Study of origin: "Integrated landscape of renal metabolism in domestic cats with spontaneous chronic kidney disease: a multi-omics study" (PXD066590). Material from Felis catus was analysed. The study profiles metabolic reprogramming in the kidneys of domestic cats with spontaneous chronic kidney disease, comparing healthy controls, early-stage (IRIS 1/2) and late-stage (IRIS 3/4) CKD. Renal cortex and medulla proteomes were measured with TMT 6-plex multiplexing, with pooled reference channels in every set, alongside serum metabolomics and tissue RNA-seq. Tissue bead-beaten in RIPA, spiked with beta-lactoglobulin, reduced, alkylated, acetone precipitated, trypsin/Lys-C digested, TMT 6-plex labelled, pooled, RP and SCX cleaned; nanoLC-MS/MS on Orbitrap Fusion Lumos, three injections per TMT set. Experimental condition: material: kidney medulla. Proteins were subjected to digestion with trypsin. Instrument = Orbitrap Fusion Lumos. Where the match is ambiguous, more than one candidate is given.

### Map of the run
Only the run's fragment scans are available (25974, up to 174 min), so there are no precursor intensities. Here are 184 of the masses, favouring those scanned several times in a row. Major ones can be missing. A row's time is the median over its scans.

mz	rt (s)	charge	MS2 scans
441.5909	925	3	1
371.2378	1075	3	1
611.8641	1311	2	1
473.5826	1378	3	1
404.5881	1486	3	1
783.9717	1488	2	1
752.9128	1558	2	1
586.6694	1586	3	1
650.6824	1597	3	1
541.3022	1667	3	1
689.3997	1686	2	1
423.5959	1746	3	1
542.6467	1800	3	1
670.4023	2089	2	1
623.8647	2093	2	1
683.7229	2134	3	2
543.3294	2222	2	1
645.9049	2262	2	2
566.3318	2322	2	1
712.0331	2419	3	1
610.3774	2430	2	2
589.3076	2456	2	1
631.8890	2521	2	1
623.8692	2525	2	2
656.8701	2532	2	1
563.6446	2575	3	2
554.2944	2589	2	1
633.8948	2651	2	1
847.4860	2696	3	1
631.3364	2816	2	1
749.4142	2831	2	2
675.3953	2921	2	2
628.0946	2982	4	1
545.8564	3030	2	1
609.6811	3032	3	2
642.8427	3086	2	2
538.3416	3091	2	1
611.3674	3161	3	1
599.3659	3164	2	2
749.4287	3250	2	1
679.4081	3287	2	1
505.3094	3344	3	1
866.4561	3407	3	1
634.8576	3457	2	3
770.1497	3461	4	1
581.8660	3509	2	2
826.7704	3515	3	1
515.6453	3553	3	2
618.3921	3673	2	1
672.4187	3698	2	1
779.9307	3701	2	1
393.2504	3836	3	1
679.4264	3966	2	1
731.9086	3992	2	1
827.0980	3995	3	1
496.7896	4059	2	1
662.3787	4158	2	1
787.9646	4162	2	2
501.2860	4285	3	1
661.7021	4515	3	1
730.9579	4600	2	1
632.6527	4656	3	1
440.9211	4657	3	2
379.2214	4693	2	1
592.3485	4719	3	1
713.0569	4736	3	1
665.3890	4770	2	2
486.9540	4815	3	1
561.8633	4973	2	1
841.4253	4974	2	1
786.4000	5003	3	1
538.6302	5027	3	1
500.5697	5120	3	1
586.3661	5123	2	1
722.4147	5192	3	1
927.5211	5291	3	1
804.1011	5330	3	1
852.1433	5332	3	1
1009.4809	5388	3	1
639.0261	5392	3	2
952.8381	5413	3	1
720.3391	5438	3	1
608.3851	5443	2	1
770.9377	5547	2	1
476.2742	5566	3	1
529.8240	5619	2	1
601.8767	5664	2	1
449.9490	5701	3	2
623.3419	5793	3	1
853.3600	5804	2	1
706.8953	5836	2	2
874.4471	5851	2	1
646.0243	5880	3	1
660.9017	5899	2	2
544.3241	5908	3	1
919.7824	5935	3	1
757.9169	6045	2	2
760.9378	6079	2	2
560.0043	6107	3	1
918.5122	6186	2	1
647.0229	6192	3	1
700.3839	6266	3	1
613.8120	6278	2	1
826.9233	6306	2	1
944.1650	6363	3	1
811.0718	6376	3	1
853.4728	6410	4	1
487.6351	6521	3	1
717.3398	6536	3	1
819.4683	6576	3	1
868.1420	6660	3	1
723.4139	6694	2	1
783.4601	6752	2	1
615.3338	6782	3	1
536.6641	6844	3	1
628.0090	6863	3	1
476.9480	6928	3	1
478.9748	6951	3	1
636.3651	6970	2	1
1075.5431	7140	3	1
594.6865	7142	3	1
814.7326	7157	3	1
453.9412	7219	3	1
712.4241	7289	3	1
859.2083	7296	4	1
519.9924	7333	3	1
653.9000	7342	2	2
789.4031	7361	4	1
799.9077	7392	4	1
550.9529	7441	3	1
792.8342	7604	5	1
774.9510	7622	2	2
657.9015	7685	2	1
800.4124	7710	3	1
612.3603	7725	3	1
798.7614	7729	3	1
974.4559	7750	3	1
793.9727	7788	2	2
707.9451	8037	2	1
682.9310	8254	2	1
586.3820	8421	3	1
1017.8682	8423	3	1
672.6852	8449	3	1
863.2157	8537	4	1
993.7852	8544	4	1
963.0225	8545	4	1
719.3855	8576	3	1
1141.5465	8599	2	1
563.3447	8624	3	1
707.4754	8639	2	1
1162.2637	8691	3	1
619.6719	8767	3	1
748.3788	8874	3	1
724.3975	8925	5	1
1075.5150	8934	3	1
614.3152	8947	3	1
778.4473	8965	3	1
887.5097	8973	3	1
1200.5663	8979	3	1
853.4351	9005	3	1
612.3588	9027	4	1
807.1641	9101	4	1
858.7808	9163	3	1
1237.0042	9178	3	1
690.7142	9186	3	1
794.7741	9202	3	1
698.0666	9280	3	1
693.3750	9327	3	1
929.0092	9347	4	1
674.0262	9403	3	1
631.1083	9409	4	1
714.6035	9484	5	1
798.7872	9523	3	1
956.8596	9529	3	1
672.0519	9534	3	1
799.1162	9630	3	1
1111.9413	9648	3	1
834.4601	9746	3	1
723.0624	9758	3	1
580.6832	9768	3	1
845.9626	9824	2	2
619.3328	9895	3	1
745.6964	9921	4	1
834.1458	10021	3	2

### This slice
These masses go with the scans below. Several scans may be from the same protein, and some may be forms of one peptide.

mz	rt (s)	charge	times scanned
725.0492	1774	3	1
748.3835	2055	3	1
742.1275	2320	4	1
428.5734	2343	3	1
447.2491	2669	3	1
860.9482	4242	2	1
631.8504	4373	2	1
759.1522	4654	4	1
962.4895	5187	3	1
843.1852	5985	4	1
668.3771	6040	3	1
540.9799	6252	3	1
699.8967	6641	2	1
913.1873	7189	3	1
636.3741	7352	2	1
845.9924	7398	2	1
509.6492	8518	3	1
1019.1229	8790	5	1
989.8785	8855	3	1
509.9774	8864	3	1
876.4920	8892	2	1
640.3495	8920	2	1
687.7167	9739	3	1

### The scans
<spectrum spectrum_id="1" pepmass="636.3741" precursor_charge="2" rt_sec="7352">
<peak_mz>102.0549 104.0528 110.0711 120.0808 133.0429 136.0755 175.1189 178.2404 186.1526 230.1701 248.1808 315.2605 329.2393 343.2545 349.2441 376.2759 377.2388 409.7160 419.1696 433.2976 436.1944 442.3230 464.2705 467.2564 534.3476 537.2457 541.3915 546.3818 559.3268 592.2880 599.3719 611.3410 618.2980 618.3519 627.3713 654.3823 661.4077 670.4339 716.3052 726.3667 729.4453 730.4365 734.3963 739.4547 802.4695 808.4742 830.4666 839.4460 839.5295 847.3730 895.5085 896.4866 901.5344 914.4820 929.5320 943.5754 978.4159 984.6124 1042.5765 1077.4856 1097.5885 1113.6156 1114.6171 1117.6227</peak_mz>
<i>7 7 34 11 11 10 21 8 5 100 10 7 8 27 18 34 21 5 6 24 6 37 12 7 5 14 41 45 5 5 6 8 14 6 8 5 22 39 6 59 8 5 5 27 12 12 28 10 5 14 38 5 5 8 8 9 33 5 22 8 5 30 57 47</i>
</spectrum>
Putative peptide: [+229.1629]-FSFDLGK[+229.1629]
P(correct): 99%
Source protein: peptidylprolyl isomerase (FKBP4, A0ABI7Z705)
Interpreted peaks:
- Imm-F, 120.0808
- cleaved tag, 230.1701
- a1, 349.2441
- y1, 376.2759
- b1, 377.2388
- y2, 433.2976
- b2, 464.2705
- y3, 546.3818
- b3, 611.3410
- precursor-H2O++, 627.3713
- y4, 661.4077
- b4, 726.3667
- y5, 808.4742
- b5, 839.4460
- y6, 895.5085

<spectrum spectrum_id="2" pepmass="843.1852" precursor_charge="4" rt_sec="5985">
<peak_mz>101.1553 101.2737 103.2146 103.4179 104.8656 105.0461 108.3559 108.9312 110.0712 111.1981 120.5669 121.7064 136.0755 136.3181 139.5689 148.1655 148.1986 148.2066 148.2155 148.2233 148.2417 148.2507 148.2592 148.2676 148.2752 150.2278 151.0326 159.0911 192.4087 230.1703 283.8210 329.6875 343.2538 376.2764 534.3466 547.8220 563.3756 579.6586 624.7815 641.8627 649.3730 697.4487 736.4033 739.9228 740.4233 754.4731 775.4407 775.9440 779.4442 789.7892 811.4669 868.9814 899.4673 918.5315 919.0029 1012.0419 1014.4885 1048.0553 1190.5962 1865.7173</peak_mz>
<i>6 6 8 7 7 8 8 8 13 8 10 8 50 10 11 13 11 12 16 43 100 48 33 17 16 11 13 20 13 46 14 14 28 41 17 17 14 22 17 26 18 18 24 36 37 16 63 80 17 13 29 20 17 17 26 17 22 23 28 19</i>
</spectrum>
Putative peptide: [+229.1629]-HGK[+229.1629]PTDSTPVAWTQEYVDYSDSAK[+229.1629]
P(correct): 90%
Source protein: H/ACA ribonucleoprotein complex subunit DKC1 (DKC1, A0ABI7VTA7)
Interpreted peaks:
- Imm-H, 110.0712
- Imm-Y, 136.0755
- Imm-W, 159.0911
- cleaved tag, 230.1703
- y1, 376.2764
- y3, 534.3466
- b6++, 547.8220
- b8++, 641.8627
- y4, 649.3730
- y5, 736.4033
- b10++, 739.9228
- b10++ iso1, 740.4233
- b11++, 775.4407
- b11++ iso1, 775.9440
- y6, 899.4673
- b13++, 919.0029
- y7, 1014.4885

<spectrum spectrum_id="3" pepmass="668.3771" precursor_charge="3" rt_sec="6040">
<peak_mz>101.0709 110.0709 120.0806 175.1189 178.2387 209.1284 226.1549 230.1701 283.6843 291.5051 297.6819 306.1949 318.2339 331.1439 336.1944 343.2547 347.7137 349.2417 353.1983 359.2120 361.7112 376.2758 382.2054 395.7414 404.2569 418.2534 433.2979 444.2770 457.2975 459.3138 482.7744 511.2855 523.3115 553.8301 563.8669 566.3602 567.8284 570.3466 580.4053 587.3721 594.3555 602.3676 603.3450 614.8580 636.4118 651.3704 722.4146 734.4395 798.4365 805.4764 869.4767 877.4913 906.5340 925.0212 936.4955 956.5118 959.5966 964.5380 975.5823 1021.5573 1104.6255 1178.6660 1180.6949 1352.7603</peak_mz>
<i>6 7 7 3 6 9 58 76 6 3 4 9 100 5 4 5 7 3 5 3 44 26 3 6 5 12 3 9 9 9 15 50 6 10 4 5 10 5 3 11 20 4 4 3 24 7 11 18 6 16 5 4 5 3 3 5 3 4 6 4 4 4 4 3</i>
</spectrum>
Putative peptide: [+229.1629]-LNHQLEGLAFQM[+15.9949]K[+229.1629]
P(correct): 99%
Source protein: Apolipoprotein A-IV (APOA4, M3W955)
Interpreted peaks:
- Imm-Q, 101.0709
- Imm-H, 110.0709
- Imm-F, 120.0806
- cleaved tag, 230.1701
- b3++, 297.6819
- b1, 343.2547
- b4-NH3++, 353.1983
- b4++, 361.7112
- y1, 376.2758
- b5++, 418.2534
- b2, 457.2975
- y2-CH4SO, 459.3138
- b6++, 482.7744
- b7++, 511.2855
- y2, 523.3115
- a3, 566.3602
- b8++, 567.8284
- y3-CH4SO, 587.3721
- b3, 594.3555
- b9++, 603.3450
- y3, 651.3704
- b4, 722.4146
- y4-CH4SO, 734.4395
- y4, 798.4365
- y5-CH4SO, 805.4764
- y5, 869.4767
- b6, 964.5380
- y7-CH4SO, 975.5823
- b7, 1021.5573
- y8-CH4SO, 1104.6255
- b10, 1352.7603

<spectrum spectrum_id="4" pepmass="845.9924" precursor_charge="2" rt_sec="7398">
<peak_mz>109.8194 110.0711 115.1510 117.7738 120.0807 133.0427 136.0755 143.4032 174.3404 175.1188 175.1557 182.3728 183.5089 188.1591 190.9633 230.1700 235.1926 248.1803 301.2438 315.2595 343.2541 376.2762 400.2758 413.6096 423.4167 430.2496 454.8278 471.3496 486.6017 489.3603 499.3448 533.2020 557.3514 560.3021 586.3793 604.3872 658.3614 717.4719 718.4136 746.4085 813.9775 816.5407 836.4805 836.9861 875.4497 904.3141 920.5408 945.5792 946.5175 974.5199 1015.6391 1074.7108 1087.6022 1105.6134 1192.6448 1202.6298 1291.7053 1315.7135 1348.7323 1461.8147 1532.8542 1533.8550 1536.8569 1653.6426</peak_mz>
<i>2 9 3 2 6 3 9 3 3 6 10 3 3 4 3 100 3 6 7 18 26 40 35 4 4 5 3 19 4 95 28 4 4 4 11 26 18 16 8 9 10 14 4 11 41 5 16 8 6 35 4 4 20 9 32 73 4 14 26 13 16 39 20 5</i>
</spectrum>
Putative peptide: [+229.1629]-LGVSC[+57.0215]EVIDLK[+229.1629]
P(correct): 99%
Source protein: 3-methyl-2-oxobutanoate dehydrogenase (2-methylpropanoyl-transferring) (BCKDHB, A0ABI7XGS7)
Interpreted peaks:
- Imm-C(cam), 133.0427
- cleaved tag, 230.1700
- a1, 315.2595
- b1, 343.2541
- y1, 376.2762
- b2, 400.2758
- a3, 471.3496
- y2, 489.3603
- b3, 499.3448
- b4, 586.3793
- y3, 604.3872
- y4, 717.4719
- a5, 718.4136
- b5, 746.4085
- y5, 816.5407
- precursor-H2O++, 836.9861
- b6, 875.4497
- y6, 945.5792
- a7, 946.5175
- b7, 974.5199
- b8, 1087.6022
- y7, 1105.6134
- y8, 1192.6448
- b9, 1202.6298
- y9, 1291.7053
- b10, 1315.7135
- y10, 1348.7323

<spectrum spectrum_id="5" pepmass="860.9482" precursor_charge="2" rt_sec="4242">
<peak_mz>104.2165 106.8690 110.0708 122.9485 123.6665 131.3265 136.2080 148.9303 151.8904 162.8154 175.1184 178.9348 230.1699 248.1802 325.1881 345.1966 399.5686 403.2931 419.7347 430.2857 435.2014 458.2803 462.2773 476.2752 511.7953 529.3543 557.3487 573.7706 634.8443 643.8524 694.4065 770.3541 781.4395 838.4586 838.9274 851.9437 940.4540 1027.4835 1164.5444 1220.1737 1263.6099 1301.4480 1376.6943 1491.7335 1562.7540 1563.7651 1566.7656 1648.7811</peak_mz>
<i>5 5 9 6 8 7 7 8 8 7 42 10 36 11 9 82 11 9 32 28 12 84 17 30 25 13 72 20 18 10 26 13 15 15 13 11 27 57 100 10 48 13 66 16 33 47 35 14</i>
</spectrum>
Putative peptide: [+229.1629]-DIVHSGLAYTMER
P(correct): 99%
Source protein: Glutamate dehydrogenase 1, mitochondrial (GLUD1, A0ABI7WMV6)
Interpreted peaks:
- Imm-H, 110.0708
- y1, 175.1184
- cleaved tag, 230.1699
- b1, 345.1966
- b6++, 419.7347
- a2, 430.2857
- y3, 435.2014
- b2, 458.2803
- b7++, 476.2752
- b8++, 511.7953
- a3, 529.3543
- b3, 557.3487
- y10-H2O++, 573.7706
- b10-H2O++, 634.8443
- b10++, 643.8524
- b4, 694.4065
- y6, 770.3541
- b5, 781.4395
- b6, 838.4586
- precursor-H2O++, 851.9437
- y8, 940.4540
- y9, 1027.4835
- y10, 1164.5444
- y11, 1263.6099
- y12, 1376.6943

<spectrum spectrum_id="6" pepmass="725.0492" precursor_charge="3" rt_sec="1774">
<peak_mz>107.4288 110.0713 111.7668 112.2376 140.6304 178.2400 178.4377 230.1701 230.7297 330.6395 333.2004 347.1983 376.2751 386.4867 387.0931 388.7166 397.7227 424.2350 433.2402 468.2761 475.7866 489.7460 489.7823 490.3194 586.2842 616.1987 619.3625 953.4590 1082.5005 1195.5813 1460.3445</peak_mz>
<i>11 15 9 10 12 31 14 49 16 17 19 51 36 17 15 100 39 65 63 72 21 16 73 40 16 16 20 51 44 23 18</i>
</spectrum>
Putative peptide: [+229.1629]-THPQTALLESSC[+57.0215]ENK[+229.1629]
P(correct): 99%
Source protein: VWFA domain-containing protein (MATN2, A0ABI7ZMB3)
Interpreted peaks:
- Imm-H, 110.0713
- cleaved tag, 230.1701
- b4++, 347.1983
- y1, 376.2751
- b5-H2O++, 388.7166
- b5++, 397.7227
- b6-H2O++, 424.2350
- b6++, 433.2402
- b2, 468.2761
- b7++, 489.7823
- y2, 490.3194
- y3, 619.3625
- y6, 953.4590
- y7, 1082.5005
- y8, 1195.5813

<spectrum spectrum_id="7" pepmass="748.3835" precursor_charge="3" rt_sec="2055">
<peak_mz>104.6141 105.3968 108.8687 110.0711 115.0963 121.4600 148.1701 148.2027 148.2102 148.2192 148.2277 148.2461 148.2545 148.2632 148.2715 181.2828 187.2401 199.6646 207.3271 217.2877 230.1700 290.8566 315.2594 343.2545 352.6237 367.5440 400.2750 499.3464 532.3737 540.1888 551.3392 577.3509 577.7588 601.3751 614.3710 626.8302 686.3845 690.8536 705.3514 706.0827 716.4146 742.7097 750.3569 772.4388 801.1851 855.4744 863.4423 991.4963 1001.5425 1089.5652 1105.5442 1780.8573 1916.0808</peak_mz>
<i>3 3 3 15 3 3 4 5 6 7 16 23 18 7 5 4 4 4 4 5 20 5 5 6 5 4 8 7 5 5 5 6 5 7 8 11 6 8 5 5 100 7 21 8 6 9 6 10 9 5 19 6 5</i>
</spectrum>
Putative peptide: [+229.1629]-VAVDTGTQHNQISAGC[+57.0215]LSR
P(correct): 99%
Source protein: Aspartic peptidase DDI1-type domain-containing protein (NRIP2, A0ABI7ZAF7)
Interpreted peaks:
- Imm-H, 110.0711
- cleaved tag, 230.1700
- b2, 400.2750
- b3, 499.3464
- b4, 614.3710
- b10++, 626.8302
- b11++, 690.8536
- precursor-NH3+++, 742.7097
- y7, 750.3569
- b6, 772.4388
- b7-H2O, 855.4744
- y8, 863.4423
- y9, 991.4963
- b8, 1001.5425
- y10, 1105.5442

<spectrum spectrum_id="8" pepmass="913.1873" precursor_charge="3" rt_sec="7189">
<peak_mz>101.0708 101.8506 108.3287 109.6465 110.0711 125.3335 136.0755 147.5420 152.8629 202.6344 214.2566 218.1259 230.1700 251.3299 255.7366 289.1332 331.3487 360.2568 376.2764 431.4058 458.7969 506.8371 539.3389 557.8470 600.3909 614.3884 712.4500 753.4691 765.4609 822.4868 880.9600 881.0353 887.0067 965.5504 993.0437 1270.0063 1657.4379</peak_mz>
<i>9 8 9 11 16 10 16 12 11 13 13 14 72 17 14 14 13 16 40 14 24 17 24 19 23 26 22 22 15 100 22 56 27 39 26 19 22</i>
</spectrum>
Putative peptide: [+229.1629]-DLTK[+229.1629]PTITISDEPDTLYK[+229.1629]
P(correct): 90%
Source protein: Small ribosomal subunit protein uS10m (MRPS10, A0ABI7Z000)
Interpreted peaks:
- Imm-Y, 136.0755
- cleaved tag, 230.1700
- y1, 376.2764
- b4++, 458.7969
- y2, 539.3389
- b6++, 557.8470
- b7++, 614.3884
- b9-H2O++, 712.4500
- y4, 753.4691
- b11++, 822.4868
- b12++, 887.0067
- y6, 965.5504
- b14++, 993.0437

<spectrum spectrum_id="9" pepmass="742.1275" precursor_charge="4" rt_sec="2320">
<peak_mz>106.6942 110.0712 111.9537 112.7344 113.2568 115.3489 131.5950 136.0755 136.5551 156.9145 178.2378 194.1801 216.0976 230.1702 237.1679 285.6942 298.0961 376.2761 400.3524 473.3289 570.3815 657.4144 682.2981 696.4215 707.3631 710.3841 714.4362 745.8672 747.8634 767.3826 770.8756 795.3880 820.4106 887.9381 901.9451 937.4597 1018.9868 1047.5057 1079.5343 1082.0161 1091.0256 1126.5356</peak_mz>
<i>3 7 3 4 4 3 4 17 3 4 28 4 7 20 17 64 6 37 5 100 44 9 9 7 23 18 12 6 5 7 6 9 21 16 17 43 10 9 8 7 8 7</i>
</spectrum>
Putative peptide: VGEVC[+57.0215]HITC[+57.0215]K[+229.1629]PEYAYGSAGSPPK[+229.1629]
P(correct): 99%
Source protein: peptidylprolyl isomerase (FKBP4, A0ABI7Z705)
Interpreted peaks:
- Imm-H, 110.0712
- Imm-Y, 136.0755
- internal-GSA, 216.0976
- cleaved tag, 230.1702
- y2++, 237.1679
- y3++, 285.6942
- internal-C[+57.0215]H, 298.0961
- y1, 376.2761
- y2, 473.3289
- y3, 570.3815
- y4, 657.4144
- b6, 682.2981
- y5-H2O, 696.4215
- b10++, 707.3631
- y5, 714.4362
- a7, 767.3826
- b7, 795.3880
- b12++, 820.4106
- b13++, 901.9451
- b14++, 937.4597
- b15++, 1018.9868
- b16++, 1047.5057
- b17-H2O++, 1082.0161
- b17++, 1091.0256
- b18++, 1126.5356

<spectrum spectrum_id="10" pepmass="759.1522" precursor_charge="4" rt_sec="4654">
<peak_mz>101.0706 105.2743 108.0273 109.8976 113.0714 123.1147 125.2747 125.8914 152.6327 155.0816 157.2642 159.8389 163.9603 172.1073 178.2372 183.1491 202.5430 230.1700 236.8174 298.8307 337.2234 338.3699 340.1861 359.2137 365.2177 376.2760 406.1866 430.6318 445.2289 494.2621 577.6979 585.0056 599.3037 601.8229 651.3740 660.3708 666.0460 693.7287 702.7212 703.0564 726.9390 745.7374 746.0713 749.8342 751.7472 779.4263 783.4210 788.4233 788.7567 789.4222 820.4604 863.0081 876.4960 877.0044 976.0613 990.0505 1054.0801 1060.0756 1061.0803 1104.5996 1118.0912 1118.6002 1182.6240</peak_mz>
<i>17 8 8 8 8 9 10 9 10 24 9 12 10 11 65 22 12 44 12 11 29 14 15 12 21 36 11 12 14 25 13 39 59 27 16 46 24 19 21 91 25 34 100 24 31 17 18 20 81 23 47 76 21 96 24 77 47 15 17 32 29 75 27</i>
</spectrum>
Putative peptide: [+229.1629]-EK[+229.1629]ENQDRPLALPEQEQAPGPLES
P(correct): 90%
Source protein: Apolipoprotein A-IV (APOA4, M3W955)
Interpreted peaks:
- Imm-Q, 101.0706
- internal-PG, 155.0816
- cleaved tag, 230.1700
- internal-LPE, 340.1861
- b1, 359.2137
- internal-PGPL, 365.2177
- y4, 445.2289
- internal-PGPLE, 494.2621
- b11+++, 585.0056
- y6, 599.3037
- b6++, 601.8229
- b13+++, 660.3708
- b14+++, 703.0564
- b15+++, 746.0713
- b16+++, 788.7567
- b10++, 820.4604
- b11++, 877.0044
- b13++, 990.0505
- b14++, 1054.0801
- b15++, 1118.6002
- b16++, 1182.6240

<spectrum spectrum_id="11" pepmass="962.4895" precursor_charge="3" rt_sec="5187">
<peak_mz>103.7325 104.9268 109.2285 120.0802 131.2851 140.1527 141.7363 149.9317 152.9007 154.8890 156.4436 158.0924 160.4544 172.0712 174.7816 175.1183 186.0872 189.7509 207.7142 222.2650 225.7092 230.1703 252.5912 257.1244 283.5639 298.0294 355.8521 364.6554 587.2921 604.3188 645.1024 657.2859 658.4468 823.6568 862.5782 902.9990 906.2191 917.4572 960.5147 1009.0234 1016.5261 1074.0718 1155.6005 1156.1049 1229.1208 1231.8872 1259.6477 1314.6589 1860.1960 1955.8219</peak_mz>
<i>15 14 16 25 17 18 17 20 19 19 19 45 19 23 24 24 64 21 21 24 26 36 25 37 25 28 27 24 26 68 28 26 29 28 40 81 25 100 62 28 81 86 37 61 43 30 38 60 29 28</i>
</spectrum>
Putative peptide: unassigned

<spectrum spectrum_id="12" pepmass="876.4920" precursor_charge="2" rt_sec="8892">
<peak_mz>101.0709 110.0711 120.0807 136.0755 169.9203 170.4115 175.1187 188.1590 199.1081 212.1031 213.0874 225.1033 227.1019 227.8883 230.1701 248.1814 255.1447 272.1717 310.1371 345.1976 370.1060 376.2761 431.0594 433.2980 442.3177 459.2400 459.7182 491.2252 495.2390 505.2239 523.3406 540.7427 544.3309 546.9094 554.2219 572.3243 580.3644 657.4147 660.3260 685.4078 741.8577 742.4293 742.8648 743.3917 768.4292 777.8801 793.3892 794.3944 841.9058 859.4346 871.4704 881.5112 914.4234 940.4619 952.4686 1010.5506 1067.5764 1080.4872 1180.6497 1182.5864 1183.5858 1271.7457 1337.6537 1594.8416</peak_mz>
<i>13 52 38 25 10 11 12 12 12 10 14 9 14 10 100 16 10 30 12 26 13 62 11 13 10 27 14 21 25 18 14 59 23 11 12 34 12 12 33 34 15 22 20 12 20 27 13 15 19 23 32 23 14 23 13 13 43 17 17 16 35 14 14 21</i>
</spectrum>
Putative peptide: [+229.1629]-DNLLGELGMGFK[+229.1629]
P(correct): 99%
Source protein: short-chain acyl-CoA dehydrogenase (ACADS, A0ABI7YVR7)
Interpreted peaks:
- Imm-F, 120.0807
- cleaved tag, 230.1701
- b1, 345.1976
- y1, 376.2761
- b2, 459.2400
- y2, 523.3406
- a3, 544.3309
- b3, 572.3243
- y3, 580.3644
- a4, 657.4147
- b4, 685.4078
- b5, 742.4293
- y5, 768.4292
- b6, 871.4704
- y6, 881.5112
- y7, 1010.5506
- y8, 1067.5764
- y9, 1180.6497

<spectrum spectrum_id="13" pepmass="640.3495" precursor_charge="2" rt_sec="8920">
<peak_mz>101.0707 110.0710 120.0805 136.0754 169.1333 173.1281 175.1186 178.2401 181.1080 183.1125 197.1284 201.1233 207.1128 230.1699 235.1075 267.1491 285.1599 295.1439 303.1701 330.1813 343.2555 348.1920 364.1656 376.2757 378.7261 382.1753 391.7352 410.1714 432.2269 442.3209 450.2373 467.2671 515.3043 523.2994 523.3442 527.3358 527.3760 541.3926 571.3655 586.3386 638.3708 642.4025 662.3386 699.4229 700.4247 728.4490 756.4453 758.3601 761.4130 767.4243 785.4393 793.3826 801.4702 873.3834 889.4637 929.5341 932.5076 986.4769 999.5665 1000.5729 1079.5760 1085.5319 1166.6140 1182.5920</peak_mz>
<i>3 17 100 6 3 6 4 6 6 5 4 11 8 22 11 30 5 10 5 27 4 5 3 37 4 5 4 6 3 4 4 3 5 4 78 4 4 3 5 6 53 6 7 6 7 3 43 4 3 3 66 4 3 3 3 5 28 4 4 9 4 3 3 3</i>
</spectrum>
Putative peptide: no peptide assigned

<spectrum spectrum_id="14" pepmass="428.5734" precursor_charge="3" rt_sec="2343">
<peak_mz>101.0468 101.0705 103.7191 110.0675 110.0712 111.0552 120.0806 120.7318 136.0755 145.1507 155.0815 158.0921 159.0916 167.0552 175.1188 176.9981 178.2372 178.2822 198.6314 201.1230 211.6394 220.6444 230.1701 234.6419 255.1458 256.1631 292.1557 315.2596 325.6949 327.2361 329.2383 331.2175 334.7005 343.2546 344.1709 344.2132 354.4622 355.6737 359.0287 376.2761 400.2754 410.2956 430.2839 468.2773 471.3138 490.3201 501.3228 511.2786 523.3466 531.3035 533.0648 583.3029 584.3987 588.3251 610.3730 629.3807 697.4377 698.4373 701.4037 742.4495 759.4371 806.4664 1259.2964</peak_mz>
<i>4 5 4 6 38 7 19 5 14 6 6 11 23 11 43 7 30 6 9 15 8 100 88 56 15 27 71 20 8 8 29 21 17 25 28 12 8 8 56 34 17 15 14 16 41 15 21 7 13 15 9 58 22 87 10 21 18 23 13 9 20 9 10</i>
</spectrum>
Putative peptide: [+229.1629]-THDIGGLWR
P(correct): 99%
Source protein: Flavin-containing monooxygenase 5 (FMO5, A0ABI8ACI5)
Interpreted peaks:
- Imm-H, 110.0712
- y1-NH3, 158.0921
- Imm-W, 159.0916
- y1, 175.1188
- cleaved tag, 230.1701
- b2++, 234.6419
- b3++, 292.1557
- b1, 331.2175
- y2-NH3, 344.1709
- b2, 468.2773
- y4, 531.3035
- b3, 583.3029
- y5, 588.3251
- y6, 701.4037

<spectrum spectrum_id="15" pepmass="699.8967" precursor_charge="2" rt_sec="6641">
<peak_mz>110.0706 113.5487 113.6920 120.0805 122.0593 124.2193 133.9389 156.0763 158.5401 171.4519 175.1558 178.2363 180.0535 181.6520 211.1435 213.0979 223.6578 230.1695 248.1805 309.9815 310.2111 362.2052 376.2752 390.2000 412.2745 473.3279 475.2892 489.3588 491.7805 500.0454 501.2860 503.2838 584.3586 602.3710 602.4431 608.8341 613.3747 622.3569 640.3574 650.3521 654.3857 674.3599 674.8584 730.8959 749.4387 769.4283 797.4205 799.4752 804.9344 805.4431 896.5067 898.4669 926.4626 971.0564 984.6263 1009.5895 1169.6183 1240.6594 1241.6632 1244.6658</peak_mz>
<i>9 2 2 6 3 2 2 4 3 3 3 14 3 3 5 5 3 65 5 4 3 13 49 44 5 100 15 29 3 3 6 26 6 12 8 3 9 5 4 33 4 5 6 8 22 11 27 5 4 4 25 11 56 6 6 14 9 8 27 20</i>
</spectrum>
Putative peptide: [+229.1629]-C[+57.0215]IFFEPK[+229.1629]
P(correct): 99%
Source protein: 3-methyl-2-oxobutanoate dehydrogenase (2-methylpropanoyl-transferring) (BCKDHB, A0ABI7XGS7)
Interpreted peaks:
- Imm-F, 120.0805
- cleaved tag, 230.1695
- a1, 362.2052
- y1, 376.2752
- b1, 390.2000
- y2, 473.3279
- a2, 475.2892
- b2, 503.2838
- y3-H2O, 584.3586
- y3, 602.3710
- a3, 622.3569
- b3, 650.3521
- y4, 749.4387
- a4, 769.4283
- b4, 797.4205
- y5, 896.5067
- a5, 898.4669
- b5, 926.4626
- y6, 1009.5895

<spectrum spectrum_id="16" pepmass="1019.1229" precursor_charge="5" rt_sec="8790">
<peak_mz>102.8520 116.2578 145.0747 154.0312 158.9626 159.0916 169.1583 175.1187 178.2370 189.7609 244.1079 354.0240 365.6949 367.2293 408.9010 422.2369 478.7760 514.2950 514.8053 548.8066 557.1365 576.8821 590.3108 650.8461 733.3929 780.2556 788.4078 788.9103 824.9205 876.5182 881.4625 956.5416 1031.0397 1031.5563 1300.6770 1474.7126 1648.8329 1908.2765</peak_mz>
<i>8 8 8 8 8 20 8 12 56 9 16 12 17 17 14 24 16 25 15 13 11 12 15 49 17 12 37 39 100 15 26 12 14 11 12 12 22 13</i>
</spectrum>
Putative peptide: none found

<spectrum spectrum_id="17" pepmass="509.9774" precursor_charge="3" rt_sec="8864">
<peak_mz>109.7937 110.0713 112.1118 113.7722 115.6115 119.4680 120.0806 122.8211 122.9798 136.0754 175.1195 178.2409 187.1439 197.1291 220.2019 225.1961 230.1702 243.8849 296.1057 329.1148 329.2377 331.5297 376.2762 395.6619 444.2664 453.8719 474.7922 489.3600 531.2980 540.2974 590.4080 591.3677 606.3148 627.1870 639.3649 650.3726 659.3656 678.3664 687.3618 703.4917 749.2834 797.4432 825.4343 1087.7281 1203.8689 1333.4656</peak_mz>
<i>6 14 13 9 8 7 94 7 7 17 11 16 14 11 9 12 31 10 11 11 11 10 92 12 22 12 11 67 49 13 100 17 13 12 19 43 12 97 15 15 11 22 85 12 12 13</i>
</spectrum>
Putative peptide: [+229.1629]-VN[+0.9840]SFFITLK[+229.1629]
P(correct): 99%
Source protein: Apolipoprotein A-IV (APOA4, M3W955)
Interpreted peaks:
- Imm-F, 120.0806
- cleaved tag, 230.1702
- b1, 329.2377
- y1, 376.2762
- b2, 444.2664
- y2, 489.3600
- b3, 531.2980
- y3, 590.4080
- a4, 650.3726
- b4, 678.3664
- y4, 703.4917
- a5, 797.4432
- b5, 825.4343

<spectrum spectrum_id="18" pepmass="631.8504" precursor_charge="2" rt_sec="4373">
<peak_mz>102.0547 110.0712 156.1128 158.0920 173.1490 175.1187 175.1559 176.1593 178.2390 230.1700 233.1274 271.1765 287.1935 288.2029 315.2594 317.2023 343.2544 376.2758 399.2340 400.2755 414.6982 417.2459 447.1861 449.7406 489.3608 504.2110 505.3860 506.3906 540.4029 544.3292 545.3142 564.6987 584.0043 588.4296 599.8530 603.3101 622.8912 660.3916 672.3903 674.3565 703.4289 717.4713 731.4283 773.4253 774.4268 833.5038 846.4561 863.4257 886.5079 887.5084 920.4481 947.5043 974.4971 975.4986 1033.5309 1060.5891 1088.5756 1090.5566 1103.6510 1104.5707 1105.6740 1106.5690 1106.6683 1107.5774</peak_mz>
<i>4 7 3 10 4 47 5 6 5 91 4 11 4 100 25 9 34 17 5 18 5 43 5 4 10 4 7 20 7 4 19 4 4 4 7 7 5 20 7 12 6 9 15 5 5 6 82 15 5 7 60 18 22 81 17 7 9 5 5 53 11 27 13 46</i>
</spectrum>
Putative peptide: [+229.1629]-LGPYADELR
P(correct): 99%
Source protein: Apolipoprotein A-IV (APOA4, M3W955)
Interpreted peaks:
- Imm-E, 102.0547
- y1-NH3, 158.0920
- y1, 175.1187
- cleaved tag, 230.1700
- y2-NH3, 271.1765
- y2, 288.2029
- a1, 315.2594
- b1, 343.2544
- y3-H2O, 399.2340
- b2, 400.2755
- y3, 417.2459
- internal-PYAD, 447.1861
- y5, 603.3101
- b4, 660.3916
- a5, 703.4289
- b5, 731.4283
- b6, 846.4561
- y7, 863.4257
- y8, 920.4481
- a7, 947.5043
- b7, 975.4986
- a8, 1060.5891
- b8, 1088.5756

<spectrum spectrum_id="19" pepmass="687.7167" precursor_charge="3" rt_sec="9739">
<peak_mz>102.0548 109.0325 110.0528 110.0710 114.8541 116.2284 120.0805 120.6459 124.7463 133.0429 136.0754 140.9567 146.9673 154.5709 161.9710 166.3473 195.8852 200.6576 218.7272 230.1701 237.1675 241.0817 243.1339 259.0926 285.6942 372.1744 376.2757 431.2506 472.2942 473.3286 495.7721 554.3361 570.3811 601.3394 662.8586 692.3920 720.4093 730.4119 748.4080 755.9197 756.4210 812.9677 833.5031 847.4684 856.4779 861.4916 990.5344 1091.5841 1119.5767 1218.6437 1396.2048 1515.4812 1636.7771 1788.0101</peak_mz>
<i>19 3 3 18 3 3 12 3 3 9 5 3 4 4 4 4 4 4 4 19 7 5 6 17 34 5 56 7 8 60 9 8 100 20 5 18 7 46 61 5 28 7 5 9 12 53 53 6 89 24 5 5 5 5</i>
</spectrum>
Putative peptide: [+229.1629]-IEEFLEEVLC[+57.0215]PPK[+229.1629]
P(correct): 99%
Source protein: Chloride intracellular channel protein (CLIC4, A0ABI8AD37)
Interpreted peaks:
- Imm-E, 102.0548
- Imm-F, 120.0805
- Imm-C(cam), 133.0429
- cleaved tag, 230.1701
- y2++, 237.1675
- internal-EE-H2O, 241.0817
- internal-LE, 243.1339
- internal-EE, 259.0926
- y3++, 285.6942
- internal-LEE, 372.1744
- y1, 376.2757
- b2, 472.2942
- y2, 473.3286
- y3, 570.3811
- b3, 601.3394
- a4, 720.4093
- y4, 730.4119
- b4, 748.4080
- b5, 861.4916
- b6, 990.5344
- a7, 1091.5841
- b7, 1119.5767
- b8, 1218.6437

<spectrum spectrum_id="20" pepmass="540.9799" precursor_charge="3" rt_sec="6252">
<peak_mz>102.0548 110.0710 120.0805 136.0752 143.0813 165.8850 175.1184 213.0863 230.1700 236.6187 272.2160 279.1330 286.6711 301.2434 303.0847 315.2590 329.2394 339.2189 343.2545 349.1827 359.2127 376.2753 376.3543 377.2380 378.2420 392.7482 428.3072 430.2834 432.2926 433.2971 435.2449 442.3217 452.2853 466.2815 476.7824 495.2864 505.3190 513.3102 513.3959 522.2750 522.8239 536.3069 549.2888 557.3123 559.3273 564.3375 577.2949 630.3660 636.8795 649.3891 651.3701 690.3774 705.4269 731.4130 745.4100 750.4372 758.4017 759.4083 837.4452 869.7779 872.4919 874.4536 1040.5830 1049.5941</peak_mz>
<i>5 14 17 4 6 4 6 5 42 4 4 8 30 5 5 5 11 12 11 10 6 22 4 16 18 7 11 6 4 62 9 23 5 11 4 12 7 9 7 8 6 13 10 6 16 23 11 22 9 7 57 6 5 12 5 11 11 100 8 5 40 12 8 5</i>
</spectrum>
Putative peptide: [+229.1629]-RADLVFIIDSSR
P(correct): 90%
Source protein: VWFA domain-containing protein (MATN2, A0ABI7ZMB3)
Interpreted peaks:
- Imm-F, 120.0805
- y1, 175.1184
- cleaved tag, 230.1700
- b3++, 286.6711
- y3, 349.1827
- b5++, 392.7482
- b6++, 466.2815
- b7++, 522.8239
- y5, 577.2949
- b9++, 636.8795
- y6, 690.3774
- y7, 837.4452
- y9, 1049.5941
Further peaks fit a co-eluting peptide: [+229.1629]-VTEAEIVSMGK[+229.1629], 3+, precursor 541.31. Ions: y1 376.2753, b2 430.2834, y2 433.2971, b3 559.3273, y3 564.3375, b4 630.3660, y4 651.3701, y5 750.4372, b5 759.4083, b6 872.4919

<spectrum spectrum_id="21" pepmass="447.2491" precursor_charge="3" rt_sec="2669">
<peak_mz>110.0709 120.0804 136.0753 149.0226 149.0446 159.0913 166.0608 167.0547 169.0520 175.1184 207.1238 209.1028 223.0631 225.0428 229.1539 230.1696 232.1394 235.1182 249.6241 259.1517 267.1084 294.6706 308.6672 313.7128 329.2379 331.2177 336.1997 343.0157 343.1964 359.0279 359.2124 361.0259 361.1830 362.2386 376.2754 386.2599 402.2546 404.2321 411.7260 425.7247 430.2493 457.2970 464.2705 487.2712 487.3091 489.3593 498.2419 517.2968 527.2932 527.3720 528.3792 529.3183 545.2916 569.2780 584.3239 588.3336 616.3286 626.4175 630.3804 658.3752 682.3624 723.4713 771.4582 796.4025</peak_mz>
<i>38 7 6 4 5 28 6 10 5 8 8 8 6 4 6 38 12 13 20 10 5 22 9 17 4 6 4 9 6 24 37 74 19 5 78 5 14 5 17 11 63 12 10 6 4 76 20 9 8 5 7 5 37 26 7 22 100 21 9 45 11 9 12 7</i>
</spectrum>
Putative peptide: [+229.1629]-EWLLAHEGR
P(correct): 99%
Source protein: Methylated-DNA--protein-cysteine methyltransferase (A0ABI7X4X2)
Interpreted peaks:
- Imm-H, 110.0709
- Imm-W, 159.0913
- y1, 175.1184
- cleaved tag, 230.1696
- y2, 232.1394
- y4++, 249.6241
- a1, 331.2177
- b1, 359.2124
- y3, 361.1830
- y4, 498.2419
- a2, 517.2968
- b2, 545.2916
- y5, 569.2780
- a3, 630.3804
- b3, 658.3752
- y6, 682.3624
- b4, 771.4582

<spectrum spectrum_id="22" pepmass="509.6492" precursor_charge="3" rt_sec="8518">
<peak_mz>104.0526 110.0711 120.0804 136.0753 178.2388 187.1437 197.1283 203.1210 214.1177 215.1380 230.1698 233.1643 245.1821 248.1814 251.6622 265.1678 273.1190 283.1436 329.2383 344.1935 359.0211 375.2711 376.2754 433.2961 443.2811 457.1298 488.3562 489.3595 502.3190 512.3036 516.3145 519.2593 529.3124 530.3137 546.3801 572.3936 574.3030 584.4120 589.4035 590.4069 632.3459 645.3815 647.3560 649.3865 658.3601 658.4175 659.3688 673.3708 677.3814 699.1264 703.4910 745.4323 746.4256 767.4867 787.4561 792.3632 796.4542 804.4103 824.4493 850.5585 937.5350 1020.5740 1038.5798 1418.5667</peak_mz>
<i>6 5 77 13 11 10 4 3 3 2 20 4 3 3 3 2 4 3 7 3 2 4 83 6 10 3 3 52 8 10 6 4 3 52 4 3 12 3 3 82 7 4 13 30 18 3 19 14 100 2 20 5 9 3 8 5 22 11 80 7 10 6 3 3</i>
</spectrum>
Compared with scan 17, the neutral mass is about 0.98 Da lighter. Shared peaks include scan 17's b1, y1, y2, y3 and y4. Shifted by that mass: scan 17's b2 to 443.2811, b3 to 530.3137, b4 to 677.3814, b5 to 824.4493.
Putative peptide: [+229.1629]-VNSFFITLK[+229.1629]
P(correct): 99%
Source protein: Apolipoprotein A-IV (APOA4, M3W955)
Interpreted peaks:
- Imm-F, 120.0804
- internal-IT-CO, 187.1437
- internal-IT-H2O, 197.1283
- internal-IT, 215.1380
- cleaved tag, 230.1698
- y2++, 245.1821
- b1, 329.2383
- y1, 376.2754
- b2, 443.2811
- y2, 489.3595
- a3, 502.3190
- b3-H2O, 512.3036
- b3, 530.3137
- y3-H2O, 572.3936
- y3, 590.4069
- a4, 649.3865
- b4-H2O, 659.3688
- b4, 677.3814
- y4, 703.4910
- a5, 796.4542
- b5, 824.4493
- y5, 850.5585
- b6, 937.5350
- b7-H2O, 1020.5740
- b7, 1038.5798

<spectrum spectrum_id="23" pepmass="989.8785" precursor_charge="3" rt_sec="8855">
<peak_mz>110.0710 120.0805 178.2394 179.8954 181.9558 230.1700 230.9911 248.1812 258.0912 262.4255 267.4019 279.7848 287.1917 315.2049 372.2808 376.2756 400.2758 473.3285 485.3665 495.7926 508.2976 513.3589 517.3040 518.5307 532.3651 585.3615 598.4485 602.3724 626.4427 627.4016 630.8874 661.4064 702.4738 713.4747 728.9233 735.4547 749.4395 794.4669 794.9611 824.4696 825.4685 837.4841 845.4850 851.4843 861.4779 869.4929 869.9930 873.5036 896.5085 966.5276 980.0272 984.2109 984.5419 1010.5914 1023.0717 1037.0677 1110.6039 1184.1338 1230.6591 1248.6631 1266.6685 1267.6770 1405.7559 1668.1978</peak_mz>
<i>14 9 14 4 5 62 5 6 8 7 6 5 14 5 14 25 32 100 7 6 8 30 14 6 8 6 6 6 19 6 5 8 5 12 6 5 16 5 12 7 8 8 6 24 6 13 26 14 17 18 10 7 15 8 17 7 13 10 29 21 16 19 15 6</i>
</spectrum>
Compared with scan 15, this peptide measures about 1568.83 Da heavier. Shared peaks include that scan's y1, y2, y3, y4 and y5.
Putative peptide: [+229.1629]-GLLLSC[+57.0215]IEDK[+229.1629]NPC[+57.0215]IFFEPK[+229.1629]
P(correct): 99%
Source protein: 3-methyl-2-oxobutanoate dehydrogenase (2-methylpropanoyl-transferring) (BCKDHB, A0ABI7XGS7)
Interpreted peaks:
- Imm-F, 120.0805
- cleaved tag, 230.1700
- internal-PC[+57.0215], 258.0912
- b1, 287.1917
- a2, 372.2808
- y1, 376.2756
- b2, 400.2758
- y2, 473.3285
- a3, 485.3665
- b3, 513.3589
- a4, 598.4485
- y3, 602.3724
- b4, 626.4427
- b5, 713.4747
- y4, 749.4395
- b10++, 794.4669
- b11++, 851.4843
- y10++, 869.4929
- y10++ iso1, 869.9930
- b6, 873.5036
- y5, 896.5085
- b13++, 980.0272
- precursor-NH3+++, 984.2109
- precursor-NH3+++ iso1, 984.5419
- b9, 1230.6591
- y8-H2O, 1248.6631
- y8, 1266.6685
- y8 iso1, 1267.6770
Further peaks fit a co-eluting peptide: [+229.1629]-GQVLPAHTLLNTVDVELIYEGVK[+229.1629], 3+, precursor 989.57. Ions: y3 532.3651, b4 627.4016, y4 661.4064, y5 824.4696

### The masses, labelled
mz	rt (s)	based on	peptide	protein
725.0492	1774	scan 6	[+229.1629]-THPQTALLESSC[+57.0215]ENK[+229.1629]	MATN2
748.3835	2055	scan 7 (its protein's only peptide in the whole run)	[+229.1629]-VAVDTGTQHNQISAGC[+57.0215]LSR	NRIP2 (rests on one peptide)
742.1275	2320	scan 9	VGEVC[+57.0215]HITC[+57.0215]K[+229.1629]PEYAYGSAGSPPK[+229.1629]	FKBP4
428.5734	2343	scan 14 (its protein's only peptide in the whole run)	[+229.1629]-THDIGGLWR	FMO5 (rests on one peptide)
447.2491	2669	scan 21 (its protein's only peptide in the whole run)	[+229.1629]-EWLLAHEGR	Methylated-DNA--protein-cysteine methyltransferase (A0ABI7X4X2) (rests on one peptide)
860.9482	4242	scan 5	[+229.1629]-DIVHSGLAYTMER	GLUD1
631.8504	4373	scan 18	[+229.1629]-LGPYADELR	APOA4
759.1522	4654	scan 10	[+229.1629]-EK[+229.1629]ENQDRPLALPEQEQAPGPLES	APOA4
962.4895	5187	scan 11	unknown	-
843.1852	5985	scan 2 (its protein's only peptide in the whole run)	[+229.1629]-HGK[+229.1629]PTDSTPVAWTQEYVDYSDSAK[+229.1629]	DKC1 (rests on one peptide)
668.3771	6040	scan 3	[+229.1629]-LNHQLEGLAFQM[+15.9949]K[+229.1629]	APOA4
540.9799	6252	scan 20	[+229.1629]-RADLVFIIDSSR	MATN2
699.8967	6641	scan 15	[+229.1629]-C[+57.0215]IFFEPK[+229.1629]	BCKDHB
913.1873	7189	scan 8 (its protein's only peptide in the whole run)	[+229.1629]-DLTK[+229.1629]PTITISDEPDTLYK[+229.1629]	MRPS10 (rests on one peptide)
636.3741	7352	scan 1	[+229.1629]-FSFDLGK[+229.1629]	FKBP4
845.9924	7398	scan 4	[+229.1629]-LGVSC[+57.0215]EVIDLK[+229.1629]	BCKDHB
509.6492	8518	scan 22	[+229.1629]-VNSFFITLK[+229.1629]	APOA4
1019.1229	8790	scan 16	unknown	-
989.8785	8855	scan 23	[+229.1629]-GLLLSC[+57.0215]IEDK[+229.1629]NPC[+57.0215]IFFEPK[+229.1629]	BCKDHB
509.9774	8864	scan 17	[+229.1629]-VN[+0.9840]SFFITLK[+229.1629]	APOA4
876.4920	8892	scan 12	[+229.1629]-DNLLGELGMGFK[+229.1629]	ACADS
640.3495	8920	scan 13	unknown	-
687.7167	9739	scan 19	[+229.1629]-IEEFLEEVLC[+57.0215]PPK[+229.1629]	CLIC4

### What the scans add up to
- Scans 1 and 9: 2 peptides of peptidylprolyl isomerase (FKBP4, A0ABI7Z705). These scans cover residues 77-83 and 99-121 of its 464 residues.
- Scans 3, 10, 17, 18 and 22: 4 peptides of Apolipoprotein A-IV (APOA4, M3W955). These scans cover residues 135-143, 234-246 and 351-382 of its 382 residues.
- Scans 4, 15 and 23: 3 peptides of 3-methyl-2-oxobutanoate dehydrogenase (2-methylpropanoyl-transferring) (BCKDHB, A0ABI7XGS7). These scans cover residues 259-277 and 331-341 of its 428 residues.
- Scans 6 and 20: 2 peptides of VWFA domain-containing protein (MATN2, A0ABI7ZMB3). These scans cover residues 41-67 of its 957 residues.